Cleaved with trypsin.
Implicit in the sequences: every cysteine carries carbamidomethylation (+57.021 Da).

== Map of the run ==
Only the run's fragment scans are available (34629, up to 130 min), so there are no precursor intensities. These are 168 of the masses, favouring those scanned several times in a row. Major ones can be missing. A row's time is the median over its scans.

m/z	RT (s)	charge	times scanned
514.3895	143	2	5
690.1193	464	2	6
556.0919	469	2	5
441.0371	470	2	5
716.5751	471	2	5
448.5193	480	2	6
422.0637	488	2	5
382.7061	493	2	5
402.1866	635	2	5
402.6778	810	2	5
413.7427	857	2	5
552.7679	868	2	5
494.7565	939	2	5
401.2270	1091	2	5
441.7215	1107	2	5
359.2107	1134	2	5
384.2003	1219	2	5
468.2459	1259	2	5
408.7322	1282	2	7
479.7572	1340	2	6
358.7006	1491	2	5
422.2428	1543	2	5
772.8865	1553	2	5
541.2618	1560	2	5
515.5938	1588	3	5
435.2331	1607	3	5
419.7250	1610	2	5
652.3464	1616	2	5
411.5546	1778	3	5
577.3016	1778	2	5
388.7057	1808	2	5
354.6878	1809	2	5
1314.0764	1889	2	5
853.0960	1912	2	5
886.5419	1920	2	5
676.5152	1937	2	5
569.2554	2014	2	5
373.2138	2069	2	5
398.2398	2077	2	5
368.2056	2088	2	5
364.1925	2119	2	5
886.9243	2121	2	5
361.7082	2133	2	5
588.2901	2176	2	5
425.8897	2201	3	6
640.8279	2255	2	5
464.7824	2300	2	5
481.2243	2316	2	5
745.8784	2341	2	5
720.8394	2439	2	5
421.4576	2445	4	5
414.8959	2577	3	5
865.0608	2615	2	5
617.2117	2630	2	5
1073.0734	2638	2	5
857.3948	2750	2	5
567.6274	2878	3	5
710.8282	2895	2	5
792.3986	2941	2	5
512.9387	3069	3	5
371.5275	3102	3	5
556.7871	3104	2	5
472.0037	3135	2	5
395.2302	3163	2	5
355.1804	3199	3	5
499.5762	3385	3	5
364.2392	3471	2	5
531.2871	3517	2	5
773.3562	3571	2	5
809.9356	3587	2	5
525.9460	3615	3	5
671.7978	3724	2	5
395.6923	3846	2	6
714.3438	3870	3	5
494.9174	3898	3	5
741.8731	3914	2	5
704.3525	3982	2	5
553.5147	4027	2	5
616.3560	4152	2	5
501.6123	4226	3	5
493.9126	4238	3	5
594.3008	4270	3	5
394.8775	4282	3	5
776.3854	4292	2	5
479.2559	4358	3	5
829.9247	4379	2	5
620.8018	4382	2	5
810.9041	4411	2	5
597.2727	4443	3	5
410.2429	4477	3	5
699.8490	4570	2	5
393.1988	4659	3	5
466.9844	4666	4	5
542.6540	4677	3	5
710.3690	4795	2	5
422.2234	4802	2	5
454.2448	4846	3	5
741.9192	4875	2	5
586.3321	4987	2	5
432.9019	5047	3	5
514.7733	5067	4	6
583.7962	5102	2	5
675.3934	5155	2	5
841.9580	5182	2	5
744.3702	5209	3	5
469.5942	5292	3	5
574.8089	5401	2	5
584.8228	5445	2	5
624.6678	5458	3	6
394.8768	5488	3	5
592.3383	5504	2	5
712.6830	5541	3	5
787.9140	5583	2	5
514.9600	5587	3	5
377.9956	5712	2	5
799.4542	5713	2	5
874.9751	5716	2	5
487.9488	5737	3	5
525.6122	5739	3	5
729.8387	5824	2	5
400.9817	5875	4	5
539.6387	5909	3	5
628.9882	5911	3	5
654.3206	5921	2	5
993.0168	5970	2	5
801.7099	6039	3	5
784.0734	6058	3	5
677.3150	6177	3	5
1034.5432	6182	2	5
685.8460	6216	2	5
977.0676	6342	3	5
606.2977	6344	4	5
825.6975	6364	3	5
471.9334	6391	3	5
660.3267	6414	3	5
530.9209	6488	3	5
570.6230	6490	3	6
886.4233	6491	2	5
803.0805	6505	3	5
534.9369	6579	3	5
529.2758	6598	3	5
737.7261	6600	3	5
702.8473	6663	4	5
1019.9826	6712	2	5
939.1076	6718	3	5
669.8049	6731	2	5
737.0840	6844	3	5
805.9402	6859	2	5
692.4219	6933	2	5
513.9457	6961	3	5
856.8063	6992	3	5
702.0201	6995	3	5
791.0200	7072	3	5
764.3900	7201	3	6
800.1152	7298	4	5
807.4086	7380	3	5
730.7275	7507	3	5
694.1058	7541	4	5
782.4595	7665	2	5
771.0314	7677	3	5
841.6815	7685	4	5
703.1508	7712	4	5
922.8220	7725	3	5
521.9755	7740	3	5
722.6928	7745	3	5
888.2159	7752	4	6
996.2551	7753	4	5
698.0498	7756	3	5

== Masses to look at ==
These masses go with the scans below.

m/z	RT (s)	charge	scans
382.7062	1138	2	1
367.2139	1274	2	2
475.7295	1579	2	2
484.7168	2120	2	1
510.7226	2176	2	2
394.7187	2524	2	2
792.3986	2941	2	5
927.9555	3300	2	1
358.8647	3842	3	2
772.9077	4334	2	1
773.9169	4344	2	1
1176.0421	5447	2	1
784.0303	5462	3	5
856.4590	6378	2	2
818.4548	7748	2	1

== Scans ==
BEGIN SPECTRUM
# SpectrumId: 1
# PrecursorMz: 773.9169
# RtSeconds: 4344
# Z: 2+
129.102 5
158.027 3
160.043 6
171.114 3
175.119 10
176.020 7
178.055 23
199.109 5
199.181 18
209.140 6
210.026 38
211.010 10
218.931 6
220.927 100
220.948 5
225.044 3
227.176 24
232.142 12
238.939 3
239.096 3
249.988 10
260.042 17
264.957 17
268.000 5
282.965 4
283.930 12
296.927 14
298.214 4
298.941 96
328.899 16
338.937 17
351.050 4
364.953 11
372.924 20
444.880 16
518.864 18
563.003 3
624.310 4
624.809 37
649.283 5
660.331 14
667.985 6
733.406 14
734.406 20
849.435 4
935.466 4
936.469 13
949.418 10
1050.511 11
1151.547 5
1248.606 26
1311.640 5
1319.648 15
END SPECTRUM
Plausible peptides:
* IIAPTN(+0.98)SDGPAYIGR as its M+1 isotope, 60%
Interpreted peaks: 624.81 is y12^2+, 1248.61 is y12, 227.18 is b2, 734.41 is y7 isotope, 199.18 is a2, 1319.65 is y13, 733.41 is y7, 660.33 is y13^2+, 936.47 is y9 isotope, 232.14 is y2, 1050.51 is y10, 175.12 is y1, 1151.55 is y11, 298.21 is b3, 935.47 is y9

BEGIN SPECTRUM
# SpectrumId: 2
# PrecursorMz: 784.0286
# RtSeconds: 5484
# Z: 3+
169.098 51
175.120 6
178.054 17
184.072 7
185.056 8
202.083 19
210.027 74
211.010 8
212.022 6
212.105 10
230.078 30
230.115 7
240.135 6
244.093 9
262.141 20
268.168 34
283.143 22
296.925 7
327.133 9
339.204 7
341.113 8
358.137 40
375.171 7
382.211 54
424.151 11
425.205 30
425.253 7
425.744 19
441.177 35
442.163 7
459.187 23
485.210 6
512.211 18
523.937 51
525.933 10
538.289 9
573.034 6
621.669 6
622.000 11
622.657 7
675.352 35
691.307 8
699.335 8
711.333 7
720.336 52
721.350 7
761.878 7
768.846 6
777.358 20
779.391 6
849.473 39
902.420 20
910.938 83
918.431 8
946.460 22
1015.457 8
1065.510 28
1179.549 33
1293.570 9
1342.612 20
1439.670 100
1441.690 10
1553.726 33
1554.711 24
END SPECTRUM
Plausible peptides:
* NDQTAPAVNPYNFQDHIYDK, 99%
Interpreted peaks: 1439.67 is y11, 910.94 is y15^2+, 382.21 is internal-PAVN, 720.34 is y11^2+, 169.10 is internal-AP, 358.14 is b3, 441.18 is b4-H2O, 675.35 is y5, 268.17 is internal-PAV, 1179.55 is y9, 230.08 is b2, 425.21 is y3, 1065.51 is y8, 459.19 is b4, 946.46 is y16^2+, 777.36 is y12^2+, 902.42 is y15-NH3^2+, 1342.61 is y10, 262.14 is y2, 202.08 is a2, 512.21 is b5-H2O, 212.11 is internal-NP, 244.09 is internal-DQ, 538.29 is y4, 341.11 is b3-NH3, 918.43 is y7, 442.16 is b4-NH3, 375.17 is internal-NPY, 339.20 is internal-APAV, 230.12 is internal-QT, 711.33 is y11-H2O^2+, 768.85 is y12-NH3^2+, 240.14 is internal-APA

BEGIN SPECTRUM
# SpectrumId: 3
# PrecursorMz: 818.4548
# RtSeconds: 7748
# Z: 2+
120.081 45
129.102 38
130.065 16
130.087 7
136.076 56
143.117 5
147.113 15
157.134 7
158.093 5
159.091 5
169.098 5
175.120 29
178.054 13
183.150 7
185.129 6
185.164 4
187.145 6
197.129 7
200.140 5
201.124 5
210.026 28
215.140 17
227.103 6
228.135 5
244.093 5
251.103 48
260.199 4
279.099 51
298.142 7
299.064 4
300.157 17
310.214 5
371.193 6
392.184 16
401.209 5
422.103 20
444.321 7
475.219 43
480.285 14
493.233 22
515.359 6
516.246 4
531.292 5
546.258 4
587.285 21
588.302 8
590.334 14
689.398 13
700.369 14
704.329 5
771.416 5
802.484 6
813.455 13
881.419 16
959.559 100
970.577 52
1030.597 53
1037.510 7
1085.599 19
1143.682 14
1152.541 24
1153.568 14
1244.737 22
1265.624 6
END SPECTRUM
Plausible peptides:
* DYLTLAPEAFAALLK, 99%
Interpreted peaks: 959.56 is y9, 136.08 is Y immonium, 1030.60 is y10, 279.10 is b2, 251.10 is a2, 120.08 is F immonium, 475.22 is b4-H2O, 129.10 is y1-H2O, 1244.74 is y12, 493.23 is b4, 587.29 is internal-PEAFAA, 215.14 is internal-LT, 392.18 is b3, 147.11 is y1, 480.29 is y9^2+, 1143.68 is y11, 588.30 is b5-H2O, 157.13 is internal-LA-CO, 197.13 is internal-LT-H2O, 130.09 is y1-NH3, 298.14 is internal-APE, 444.32 is y4, 185.13 is internal-LA, 515.36 is y5, 227.10 is internal-PE, 187.15 is internal-LT-CO, 169.10 is internal-AP, 516.25 is internal-PEAFA, 260.20 is y2

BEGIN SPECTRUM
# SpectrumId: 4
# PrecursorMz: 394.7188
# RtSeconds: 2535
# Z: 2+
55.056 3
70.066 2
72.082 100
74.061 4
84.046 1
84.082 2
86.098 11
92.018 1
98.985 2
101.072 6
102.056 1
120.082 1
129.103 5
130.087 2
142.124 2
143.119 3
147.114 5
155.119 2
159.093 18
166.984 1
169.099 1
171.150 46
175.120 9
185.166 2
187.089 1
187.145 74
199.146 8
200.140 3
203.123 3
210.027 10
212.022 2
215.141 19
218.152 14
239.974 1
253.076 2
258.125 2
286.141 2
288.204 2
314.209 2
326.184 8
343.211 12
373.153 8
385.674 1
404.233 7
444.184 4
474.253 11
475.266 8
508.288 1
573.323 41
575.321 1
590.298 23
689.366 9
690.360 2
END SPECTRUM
Plausible peptides:
* VVDAWAK, 99%
Interpreted peaks: 72.08 is V immonium, 171.15 is a2, 590.30 is y5, 159.09 is W immonium, 218.15 is y2, 689.37 is y6, 475.27 is y4, 199.15 is b2, 373.15 is internal-DAW, 404.23 is y3, 147.11 is y1, 129.10 is y1-H2O, 200.14 is y2-H2O, 84.08 is K-NH3 immonium, 286.14 is internal-VDA, 258.13 is internal-AW, 130.09 is y1-NH3

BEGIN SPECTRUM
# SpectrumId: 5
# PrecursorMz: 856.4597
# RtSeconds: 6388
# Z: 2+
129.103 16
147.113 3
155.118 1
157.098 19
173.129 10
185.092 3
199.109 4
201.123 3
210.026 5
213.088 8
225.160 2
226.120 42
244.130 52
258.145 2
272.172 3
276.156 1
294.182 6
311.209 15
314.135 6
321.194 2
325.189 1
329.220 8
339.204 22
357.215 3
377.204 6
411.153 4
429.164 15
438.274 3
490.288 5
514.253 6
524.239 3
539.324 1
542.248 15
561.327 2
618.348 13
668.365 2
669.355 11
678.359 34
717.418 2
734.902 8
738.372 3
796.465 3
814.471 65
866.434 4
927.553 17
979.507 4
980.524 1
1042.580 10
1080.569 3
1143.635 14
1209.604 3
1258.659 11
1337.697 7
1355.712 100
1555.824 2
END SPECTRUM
Plausible peptides:
* GVSLPDTDLPVGALTEK, 99%
Interpreted peaks: 1355.71 is y13, 814.47 is y8, 244.13 is b3, 226.12 is b3-H2O, 678.36 is y13^2+, 339.20 is b4-H2O, 157.10 is b2, 927.55 is y9, 129.10 is a2, 542.25 is internal-PDTDL, 429.16 is internal-PDTD, 1143.64 is y11, 618.35 is y6, 1258.66 is y12, 669.36 is y13-H2O^2+, 1042.58 is y10, 173.13 is internal-SL-CO, 329.22 is a4, 734.90 is y14^2+, 213.09 is internal-PD, 1337.70 is y13-H2O, 314.14 is internal-PDT, 377.20 is y3, 490.29 is y4, 201.12 is internal-SL, 438.27 is internal-PVGAL, 357.22 is b4, 147.11 is y1, 796.47 is y8-H2O, 185.09 is internal-PD-CO, 717.42 is y7, 1555.82 is y15, 258.15 is y2-H2O, 561.33 is y5, 276.16 is y2, 325.19 is internal-PVGA, 539.32 is internal-PVGALT

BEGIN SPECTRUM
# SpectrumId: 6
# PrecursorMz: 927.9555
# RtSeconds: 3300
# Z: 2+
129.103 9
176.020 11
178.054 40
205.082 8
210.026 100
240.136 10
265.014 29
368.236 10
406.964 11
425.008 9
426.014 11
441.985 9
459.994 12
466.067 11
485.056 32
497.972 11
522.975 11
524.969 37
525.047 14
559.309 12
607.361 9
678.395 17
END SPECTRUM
Plausible peptides:
* APAKPAAAPATTSEGLSEDA, 90%
Interpreted peaks: 678.40 is b8, 559.31 is b13-H2O^2+, 368.24 is b4, 240.14 is b3, 607.36 is b7, 205.08 is y2

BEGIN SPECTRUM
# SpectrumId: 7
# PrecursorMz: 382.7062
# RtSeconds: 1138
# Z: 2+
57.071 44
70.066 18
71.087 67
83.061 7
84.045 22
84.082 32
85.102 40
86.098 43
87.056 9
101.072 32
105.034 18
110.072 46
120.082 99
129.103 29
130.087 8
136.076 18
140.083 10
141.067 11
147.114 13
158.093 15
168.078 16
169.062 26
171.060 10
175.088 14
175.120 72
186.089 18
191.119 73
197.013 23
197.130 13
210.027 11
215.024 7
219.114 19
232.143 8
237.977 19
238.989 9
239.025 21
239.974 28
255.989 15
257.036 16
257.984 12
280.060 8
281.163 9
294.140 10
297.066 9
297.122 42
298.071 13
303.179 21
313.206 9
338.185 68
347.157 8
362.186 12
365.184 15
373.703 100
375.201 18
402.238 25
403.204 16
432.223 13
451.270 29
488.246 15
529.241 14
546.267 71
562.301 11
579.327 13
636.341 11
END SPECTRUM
Plausible peptides:
* AGGQIYR, 98%
Interpreted peaks: 373.70 is precursor-H2O^2+, 175.12 is y1, 338.19 is y2, 86.10 is L/I immonium, 297.12 is b4-NH3, 101.07 is a2, 451.27 is y3, 84.05 is Q-NH3 immonium, 136.08 is Y immonium, 186.09 is b3, 168.08 is b3-H2O, 158.09 is a3, 579.33 is y4, 562.30 is y4-NH3

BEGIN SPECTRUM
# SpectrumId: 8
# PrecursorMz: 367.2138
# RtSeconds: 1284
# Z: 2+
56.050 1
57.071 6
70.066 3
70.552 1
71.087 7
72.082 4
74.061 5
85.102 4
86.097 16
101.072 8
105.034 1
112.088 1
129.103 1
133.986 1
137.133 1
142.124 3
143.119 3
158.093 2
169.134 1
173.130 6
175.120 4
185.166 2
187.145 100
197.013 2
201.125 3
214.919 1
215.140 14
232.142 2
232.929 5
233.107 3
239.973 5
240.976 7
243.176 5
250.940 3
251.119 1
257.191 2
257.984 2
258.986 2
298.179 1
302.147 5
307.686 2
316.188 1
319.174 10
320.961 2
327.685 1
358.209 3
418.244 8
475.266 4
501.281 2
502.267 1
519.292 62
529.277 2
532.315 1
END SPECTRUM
Plausible peptides:
* TITVSGR, 99%
Interpreted peaks: 187.15 is a2, 519.29 is y5, 86.10 is L/I immonium, 215.14 is b2, 319.17 is y3, 418.24 is y4, 173.13 is internal-TV-CO, 74.06 is a1, 302.15 is y3-NH3, 72.08 is V immonium, 175.12 is y1, 201.13 is internal-TV, 358.21 is precursor-H2O^2+, 501.28 is y5-H2O, 158.09 is y1-NH3, 232.14 is y2, 307.69 is y6-H2O^2+, 502.27 is y5-NH3, 316.19 is b3, 298.18 is b3-H2O, 112.09 is R-NH3 immonium

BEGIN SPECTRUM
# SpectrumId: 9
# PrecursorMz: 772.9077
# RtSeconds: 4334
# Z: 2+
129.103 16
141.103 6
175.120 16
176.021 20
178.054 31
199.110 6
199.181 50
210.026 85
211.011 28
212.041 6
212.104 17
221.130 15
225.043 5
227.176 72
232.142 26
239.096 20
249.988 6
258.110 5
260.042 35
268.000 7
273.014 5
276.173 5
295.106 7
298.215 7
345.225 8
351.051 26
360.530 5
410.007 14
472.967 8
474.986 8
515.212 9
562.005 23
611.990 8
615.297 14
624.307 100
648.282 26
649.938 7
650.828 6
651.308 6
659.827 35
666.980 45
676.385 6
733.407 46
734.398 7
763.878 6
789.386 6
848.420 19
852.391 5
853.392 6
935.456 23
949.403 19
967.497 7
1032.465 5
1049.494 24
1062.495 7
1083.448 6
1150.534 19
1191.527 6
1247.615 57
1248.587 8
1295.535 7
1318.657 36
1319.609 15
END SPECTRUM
Plausible peptides:
* IIAPTNSDGPAYIGR, 99%
Interpreted peaks: 624.31 is y12^2+, 227.18 is b2, 1247.62 is y12, 199.18 is a2, 733.41 is y7, 1318.66 is y13, 659.83 is y13^2+, 232.14 is y2, 1049.49 is y10, 935.46 is y9, 848.42 is y8, 1150.53 is y11, 175.12 is y1, 615.30 is y12-H2O^2+, 515.21 is internal-PTNSD, 345.23 is y3, 298.22 is b3, 650.83 is y13-H2O^2+, 676.39 is y6, 651.31 is y13-NH3^2+, 199.11 is internal-PT, 1032.47 is y10-NH3

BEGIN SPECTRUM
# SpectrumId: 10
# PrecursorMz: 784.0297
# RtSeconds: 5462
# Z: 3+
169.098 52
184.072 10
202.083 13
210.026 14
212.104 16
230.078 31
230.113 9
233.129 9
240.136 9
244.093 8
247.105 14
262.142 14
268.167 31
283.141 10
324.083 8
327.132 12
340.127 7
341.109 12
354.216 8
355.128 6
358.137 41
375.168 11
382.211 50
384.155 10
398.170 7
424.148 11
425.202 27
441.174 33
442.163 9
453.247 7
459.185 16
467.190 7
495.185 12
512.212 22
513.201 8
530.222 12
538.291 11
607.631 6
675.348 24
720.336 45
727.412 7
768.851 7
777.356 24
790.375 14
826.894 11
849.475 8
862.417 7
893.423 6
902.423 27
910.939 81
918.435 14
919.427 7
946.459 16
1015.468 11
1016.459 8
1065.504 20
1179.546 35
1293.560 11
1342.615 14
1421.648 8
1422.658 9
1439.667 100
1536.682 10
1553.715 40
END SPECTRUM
Same precursor as scan 2 and at about the same time. Recurring here: scan 2's y8, y9, y10, y11, y11^2+, y12^2+, y15^2+ and y16^2+.
Plausible peptides:
* NDQTAPAVNPYNFQDHIYDK, 99%
Interpreted peaks: 1439.67 is y11, 910.94 is y15^2+, 169.10 is internal-AP, 382.21 is internal-PAVN, 720.34 is y11^2+, 358.14 is b3, 1553.72 is y12, 1179.55 is y9, 441.17 is b4-H2O, 230.08 is b2, 268.17 is internal-PAV, 902.42 is y15-NH3^2+, 425.20 is y3, 675.35 is y5, 777.36 is y12^2+, 512.21 is b5-H2O, 1065.50 is y8, 212.10 is internal-NP, 946.46 is y16^2+, 459.19 is b4, 790.38 is y6, 918.44 is y7, 1342.62 is y10, 262.14 is y2, 202.08 is a2, 341.11 is b3-NH3, 530.22 is b5, 826.89 is y13^2+, 375.17 is internal-NPY, 538.29 is y4, 1536.68 is y12-NH3, 240.14 is internal-APA, 1422.66 is y11-H2O isotope, 230.11 is internal-QT, 442.16 is b4-NH3, 244.09 is internal-DQ, 513.20 is b5-NH3, 1421.65 is y11-H2O, 768.85 is y12-NH3^2+, 340.13 is b3-H2O, 862.42 is y14^2+, 893.42 is b9-H2O

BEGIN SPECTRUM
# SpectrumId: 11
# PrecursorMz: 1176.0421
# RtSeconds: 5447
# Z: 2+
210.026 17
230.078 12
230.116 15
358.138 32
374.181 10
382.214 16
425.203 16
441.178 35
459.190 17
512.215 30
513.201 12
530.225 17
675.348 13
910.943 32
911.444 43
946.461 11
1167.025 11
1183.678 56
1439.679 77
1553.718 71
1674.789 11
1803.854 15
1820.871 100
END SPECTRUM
Plausible peptides:
* NDQTAPAVNPYNFQDHIYDK as its M+1 isotope, 90%
Interpreted peaks: 1820.87 is y15, 1439.68 is y11, 1553.72 is y12, 911.44 is b9, 441.18 is b4-H2O, 358.14 is b3, 910.94 is y15^2+, 512.22 is b5-H2O, 530.23 is b5, 459.19 is b4, 425.20 is y3, 382.21 is internal-PAVN, 1803.85 is y15-NH3, 230.12 is internal-QT, 675.35 is y5, 230.08 is b2, 513.20 is b5-NH3, 946.46 is y16^2+, 1167.03 is precursor-NH3^2+

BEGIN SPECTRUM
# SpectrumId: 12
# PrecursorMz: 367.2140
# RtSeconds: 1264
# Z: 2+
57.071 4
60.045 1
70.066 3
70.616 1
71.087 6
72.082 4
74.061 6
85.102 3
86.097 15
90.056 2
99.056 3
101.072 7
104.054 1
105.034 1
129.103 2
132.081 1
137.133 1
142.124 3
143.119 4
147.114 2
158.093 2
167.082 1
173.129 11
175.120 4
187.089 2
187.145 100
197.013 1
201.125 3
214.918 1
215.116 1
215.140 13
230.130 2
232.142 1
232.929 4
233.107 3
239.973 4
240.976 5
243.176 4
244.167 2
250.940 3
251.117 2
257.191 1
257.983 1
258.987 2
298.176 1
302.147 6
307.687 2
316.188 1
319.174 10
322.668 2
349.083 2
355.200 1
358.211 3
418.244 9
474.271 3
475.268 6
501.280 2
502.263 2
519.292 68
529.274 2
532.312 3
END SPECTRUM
Same precursor as scan 8 and at about the same time. Recurring here: scan 8's b2, b3, y1, y2, y3, y4 and y5.
Plausible peptides:
* TITVSGR, 99%
Interpreted peaks: 187.15 is a2, 519.29 is y5, 86.10 is L/I immonium, 215.14 is b2, 173.13 is internal-TV-CO, 319.17 is y3, 418.24 is y4, 302.15 is y3-NH3, 74.06 is a1, 72.08 is V immonium, 175.12 is y1, 201.13 is internal-TV, 358.21 is precursor-H2O^2+, 158.09 is y1-NH3, 307.69 is y6-H2O^2+, 502.26 is y5-NH3, 501.28 is y5-H2O, 232.14 is y2, 298.18 is b3-H2O, 316.19 is b3, 60.05 is S immonium, 215.12 is y2-NH3

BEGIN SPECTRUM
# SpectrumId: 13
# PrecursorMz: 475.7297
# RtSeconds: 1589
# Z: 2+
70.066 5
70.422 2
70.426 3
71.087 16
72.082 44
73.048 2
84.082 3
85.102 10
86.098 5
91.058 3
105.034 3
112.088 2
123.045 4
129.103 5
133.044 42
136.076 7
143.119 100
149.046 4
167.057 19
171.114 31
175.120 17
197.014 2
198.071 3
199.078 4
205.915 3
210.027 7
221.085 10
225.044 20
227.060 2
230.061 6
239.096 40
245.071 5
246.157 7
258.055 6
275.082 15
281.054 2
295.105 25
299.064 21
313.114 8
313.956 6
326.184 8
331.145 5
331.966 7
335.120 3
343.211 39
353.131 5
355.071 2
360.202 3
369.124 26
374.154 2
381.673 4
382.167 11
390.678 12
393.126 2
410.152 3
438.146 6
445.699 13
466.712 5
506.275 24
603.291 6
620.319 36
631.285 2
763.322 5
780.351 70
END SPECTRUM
Plausible peptides:
* AVCNYPAR, 99%
Interpreted peaks: 143.12 is a2, 780.35 is y6, 72.08 is V immonium, 133.04 is C(cam) immonium, 343.21 is y3, 620.32 is y5, 171.11 is b2, 506.28 is y4, 175.12 is y1, 275.08 is internal-CN, 390.68 is y6^2+, 382.17 is y6-NH3^2+, 326.18 is y3-NH3, 246.16 is y2, 136.08 is Y immonium, 438.15 is internal-CNY, 603.29 is y5-NH3, 763.32 is y6-NH3, 70.07 is P immonium, 331.15 is b3, 374.15 is internal-VCN, 112.09 is R-NH3 immonium

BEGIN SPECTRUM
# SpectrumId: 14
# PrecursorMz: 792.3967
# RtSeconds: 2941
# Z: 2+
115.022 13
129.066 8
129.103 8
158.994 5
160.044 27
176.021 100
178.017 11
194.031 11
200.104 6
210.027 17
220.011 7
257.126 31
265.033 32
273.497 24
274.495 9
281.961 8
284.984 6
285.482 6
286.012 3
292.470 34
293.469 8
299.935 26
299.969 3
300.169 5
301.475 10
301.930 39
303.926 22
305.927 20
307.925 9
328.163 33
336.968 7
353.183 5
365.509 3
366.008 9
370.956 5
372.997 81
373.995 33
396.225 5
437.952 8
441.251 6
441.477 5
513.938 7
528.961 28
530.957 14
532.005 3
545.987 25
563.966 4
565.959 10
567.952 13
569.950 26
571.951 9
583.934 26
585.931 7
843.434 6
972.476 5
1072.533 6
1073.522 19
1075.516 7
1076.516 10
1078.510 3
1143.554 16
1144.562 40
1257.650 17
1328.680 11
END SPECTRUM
Plausible peptides:
* GAQAIATESTDYTKK, 90%
Interpreted peaks: 328.16 is b4, 257.13 is b3, 1143.55 is y10, 129.10 is y1-H2O, 129.07 is b2, 441.25 is b5, 1072.53 is y9, 300.17 is a4

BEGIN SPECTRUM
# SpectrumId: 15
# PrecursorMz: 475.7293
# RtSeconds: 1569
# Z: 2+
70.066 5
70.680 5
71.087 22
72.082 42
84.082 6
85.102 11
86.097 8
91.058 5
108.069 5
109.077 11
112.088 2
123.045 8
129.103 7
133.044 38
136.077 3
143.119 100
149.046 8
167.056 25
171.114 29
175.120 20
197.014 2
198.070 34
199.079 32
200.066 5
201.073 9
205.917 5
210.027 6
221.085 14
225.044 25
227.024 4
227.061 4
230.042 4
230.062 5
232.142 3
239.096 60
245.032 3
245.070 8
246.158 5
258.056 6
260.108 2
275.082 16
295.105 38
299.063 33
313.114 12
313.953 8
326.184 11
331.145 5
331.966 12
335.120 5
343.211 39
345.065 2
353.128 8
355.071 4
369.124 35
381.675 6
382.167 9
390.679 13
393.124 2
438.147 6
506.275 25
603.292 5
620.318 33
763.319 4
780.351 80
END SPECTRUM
Same precursor as scan 13 and at about the same time. Recurring here: that scan's b3, y1, y2, y3, y4, y5, y6 and y6^2+.
Plausible peptides:
* AVCNYPAR, 99%
Interpreted peaks: 143.12 is a2, 780.35 is y6, 72.08 is V immonium, 343.21 is y3, 133.04 is C(cam) immonium, 620.32 is y5, 171.11 is b2, 506.28 is y4, 175.12 is y1, 275.08 is internal-CN, 390.68 is y6^2+, 326.18 is y3-NH3, 382.17 is y6-NH3^2+, 438.15 is internal-CNY, 70.07 is P immonium, 331.15 is b3, 246.16 is y2, 603.29 is y5-NH3, 763.32 is y6-NH3, 136.08 is Y immonium, 260.11 is internal-VC, 112.09 is R-NH3 immonium

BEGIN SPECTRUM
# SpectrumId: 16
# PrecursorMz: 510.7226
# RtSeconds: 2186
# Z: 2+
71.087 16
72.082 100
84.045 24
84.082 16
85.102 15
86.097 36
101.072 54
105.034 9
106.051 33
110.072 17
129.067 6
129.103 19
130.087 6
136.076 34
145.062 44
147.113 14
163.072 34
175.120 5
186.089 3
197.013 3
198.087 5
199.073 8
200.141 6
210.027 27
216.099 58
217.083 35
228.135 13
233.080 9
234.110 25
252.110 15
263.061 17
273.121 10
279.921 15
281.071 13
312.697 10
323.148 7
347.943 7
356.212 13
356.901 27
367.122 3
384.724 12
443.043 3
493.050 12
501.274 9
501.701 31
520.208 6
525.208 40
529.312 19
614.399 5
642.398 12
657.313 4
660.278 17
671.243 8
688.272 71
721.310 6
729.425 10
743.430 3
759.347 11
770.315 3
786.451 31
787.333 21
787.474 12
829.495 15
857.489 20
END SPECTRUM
Plausible peptides:
* HNASDYVQS, 99%
Interpreted peaks: 72.08 is V immonium, 688.27 is b6, 216.10 is y2-H2O, 101.07 is Q immonium, 525.21 is b5, 217.08 is y2-NH3, 136.08 is Y immonium, 106.05 is y1, 234.11 is y2, 84.05 is Q-NH3 immonium, 660.28 is a6, 110.07 is H immonium, 252.11 is b2, 273.12 is internal-NAS, 671.24 is b6-NH3, 323.15 is b3, 770.32 is b7-NH3
Probably co-isolated: RAVTTLSGAGS, 2+, precursor 510.28. Ions: 163.07 is y2, 529.31 is b5, 642.40 is b6, 729.43 is b7, 786.45 is b8, 857.49 is b9

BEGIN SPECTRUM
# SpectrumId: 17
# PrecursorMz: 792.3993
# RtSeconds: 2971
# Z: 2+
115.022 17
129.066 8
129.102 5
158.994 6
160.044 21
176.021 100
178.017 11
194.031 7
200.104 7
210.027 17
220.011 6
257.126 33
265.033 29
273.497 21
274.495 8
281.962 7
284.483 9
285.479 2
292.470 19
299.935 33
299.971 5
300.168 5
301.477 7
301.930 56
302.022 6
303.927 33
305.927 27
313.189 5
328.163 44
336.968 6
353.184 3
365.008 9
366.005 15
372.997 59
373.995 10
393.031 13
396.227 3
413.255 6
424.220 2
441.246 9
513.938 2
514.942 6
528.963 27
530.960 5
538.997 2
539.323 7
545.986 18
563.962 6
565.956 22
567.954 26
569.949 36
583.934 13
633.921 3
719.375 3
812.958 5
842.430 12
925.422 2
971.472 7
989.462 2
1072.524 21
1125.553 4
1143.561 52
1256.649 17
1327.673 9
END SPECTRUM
Same precursor as scan 14. Shared peaks include that scan's b2, b3, b4, b5, y9 and y10.
Plausible peptides:
* GAQAIATESTDYTKK, 99%
Interpreted peaks: 1143.56 is y10, 328.16 is b4, 257.13 is b3, 1072.52 is y9, 1256.65 is y11, 842.43 is y7, 441.25 is b5, 1327.67 is y12, 129.07 is b2, 971.47 is y8, 539.32 is y4, 413.26 is a5, 129.10 is y1-H2O, 313.19 is internal-QAI, 300.17 is a4, 1125.55 is y10-H2O, 719.38 is y13-H2O^2+, 424.22 is b5-NH3

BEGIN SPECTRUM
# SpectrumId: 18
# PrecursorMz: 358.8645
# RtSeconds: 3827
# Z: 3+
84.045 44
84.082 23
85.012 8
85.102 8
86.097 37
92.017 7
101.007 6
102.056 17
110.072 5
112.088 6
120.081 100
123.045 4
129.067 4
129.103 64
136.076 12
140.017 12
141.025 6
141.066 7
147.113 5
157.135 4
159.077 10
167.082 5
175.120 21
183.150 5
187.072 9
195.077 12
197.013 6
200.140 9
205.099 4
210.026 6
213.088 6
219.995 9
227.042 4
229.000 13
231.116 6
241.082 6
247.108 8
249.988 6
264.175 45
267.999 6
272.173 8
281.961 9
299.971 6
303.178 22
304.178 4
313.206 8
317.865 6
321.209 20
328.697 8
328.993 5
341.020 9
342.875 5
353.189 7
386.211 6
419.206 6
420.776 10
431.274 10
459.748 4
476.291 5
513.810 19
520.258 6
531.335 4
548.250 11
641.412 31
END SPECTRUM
Plausible peptides:
* FRDEVRPR, 98%
Interpreted peaks: 120.08 is F immonium, 264.18 is y4^2+, 84.05 is E-H2O immonium, 175.12 is y1, 102.06 is E immonium, 548.25 is b4, 328.70 is y5^2+, 272.17 is y2, 353.19 is precursor-NH3^3+, 419.21 is b3, 112.09 is R-NH3 immonium, 386.21 is y6^2+, 304.18 is b2

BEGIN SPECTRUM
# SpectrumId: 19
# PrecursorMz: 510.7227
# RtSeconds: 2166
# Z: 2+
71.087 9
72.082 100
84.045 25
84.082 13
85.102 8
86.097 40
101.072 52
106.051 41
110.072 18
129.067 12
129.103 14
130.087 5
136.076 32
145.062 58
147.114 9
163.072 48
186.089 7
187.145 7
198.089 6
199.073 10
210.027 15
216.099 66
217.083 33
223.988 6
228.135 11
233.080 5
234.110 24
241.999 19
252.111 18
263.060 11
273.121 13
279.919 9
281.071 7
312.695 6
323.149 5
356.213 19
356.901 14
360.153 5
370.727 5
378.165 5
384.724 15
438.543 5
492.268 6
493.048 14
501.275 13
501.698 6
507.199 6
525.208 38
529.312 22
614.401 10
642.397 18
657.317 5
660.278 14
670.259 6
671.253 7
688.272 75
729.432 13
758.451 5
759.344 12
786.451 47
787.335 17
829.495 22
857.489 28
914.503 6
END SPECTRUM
Same precursor as scan 16 and at about the same time. Recurring here: scan 16's b2, b3, b5, b6, y1 and y2.
Plausible peptides:
* HNASDYVQS, 99%
Interpreted peaks: 72.08 is V immonium, 688.27 is b6, 216.10 is y2-H2O, 101.07 is Q immonium, 106.05 is y1, 525.21 is b5, 217.08 is y2-NH3, 136.08 is Y immonium, 84.05 is Q-NH3 immonium, 234.11 is y2, 252.11 is b2, 110.07 is H immonium, 787.34 is b7, 660.28 is a6, 273.12 is internal-NAS, 759.34 is a7, 671.25 is b6-NH3, 507.20 is b5-H2O, 670.26 is b6-H2O, 323.15 is b3
Probably co-isolated: RAVTTLSGAGS, 2+, precursor 510.28. Ions: 163.07 is y2, 378.17 is y5, 529.31 is b5, 642.40 is b6, 729.43 is b7, 786.45 is b8, 857.49 is b9

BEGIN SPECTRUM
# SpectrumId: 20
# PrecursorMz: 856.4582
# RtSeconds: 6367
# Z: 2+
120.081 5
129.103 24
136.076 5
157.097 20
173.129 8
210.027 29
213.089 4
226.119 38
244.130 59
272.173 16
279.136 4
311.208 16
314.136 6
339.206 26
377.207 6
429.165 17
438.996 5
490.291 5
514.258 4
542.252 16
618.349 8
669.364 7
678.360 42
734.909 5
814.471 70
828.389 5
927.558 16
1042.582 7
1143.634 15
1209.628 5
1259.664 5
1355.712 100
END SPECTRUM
The same precursor as scan 5 and at about the same time. The peaks in common include scan 5's y6, y8, y9, y10, y11, y13, y13^2+ and y14^2+.
Plausible peptides:
* GVSLPDTDLPVGALTEK, 99%
Interpreted peaks: 1355.71 is y13, 814.47 is y8, 244.13 is b3, 678.36 is y13^2+, 226.12 is b3-H2O, 339.21 is b4-H2O, 129.10 is a2, 157.10 is b2, 429.17 is internal-PDTD, 927.56 is y9, 542.25 is internal-PDTDL, 1143.63 is y11, 618.35 is y6, 1042.58 is y10, 314.14 is internal-PDT, 377.21 is y3, 490.29 is y4, 734.91 is y14^2+, 213.09 is internal-PD

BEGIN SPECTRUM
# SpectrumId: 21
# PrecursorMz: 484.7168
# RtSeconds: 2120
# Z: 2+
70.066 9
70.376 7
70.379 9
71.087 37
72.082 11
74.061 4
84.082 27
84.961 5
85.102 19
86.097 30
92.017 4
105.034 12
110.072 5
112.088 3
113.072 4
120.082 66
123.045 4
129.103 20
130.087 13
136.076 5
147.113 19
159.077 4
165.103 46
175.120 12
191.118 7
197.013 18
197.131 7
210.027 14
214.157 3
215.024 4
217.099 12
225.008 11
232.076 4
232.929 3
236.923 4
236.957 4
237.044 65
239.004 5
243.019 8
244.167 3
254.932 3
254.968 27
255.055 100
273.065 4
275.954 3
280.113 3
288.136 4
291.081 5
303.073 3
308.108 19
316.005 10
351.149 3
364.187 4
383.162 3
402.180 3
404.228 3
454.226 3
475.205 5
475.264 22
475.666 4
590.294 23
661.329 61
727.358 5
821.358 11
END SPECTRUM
Plausible peptides:
* FCADAATGR, 99%
Interpreted peaks: 120.08 is F immonium, 661.33 is y7, 590.29 is y6, 475.26 is y5, 308.11 is b2, 175.12 is y1, 821.36 is y8, 74.06 is T immonium, 280.11 is a2, 404.23 is y4, 112.09 is R-NH3 immonium, 402.18 is y8-H2O^2+, 351.15 is a3

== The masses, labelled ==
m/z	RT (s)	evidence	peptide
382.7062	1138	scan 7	AGGQIYR
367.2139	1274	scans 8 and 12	TITVSGR
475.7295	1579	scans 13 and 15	AVCNYPAR
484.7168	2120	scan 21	FCADAATGR
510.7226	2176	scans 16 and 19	HNASDYVQS
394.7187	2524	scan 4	VVDAWAK
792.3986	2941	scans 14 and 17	GAQAIATESTDYTKK
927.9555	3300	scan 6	APAKPAAAPATTSEGLSEDA
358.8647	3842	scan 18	FRDEVRPR
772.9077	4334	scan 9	IIAPTNSDGPAYIGR
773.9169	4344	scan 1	IIAPTN(+0.98)SDGPAYIGR as its M+1 isotope (uncertain)
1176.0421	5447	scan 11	NDQTAPAVNPYNFQDHIYDK as its M+1 isotope
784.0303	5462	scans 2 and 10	NDQTAPAVNPYNFQDHIYDK
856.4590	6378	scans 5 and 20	GVSLPDTDLPVGALTEK
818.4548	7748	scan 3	DYLTLAPEAFAALLK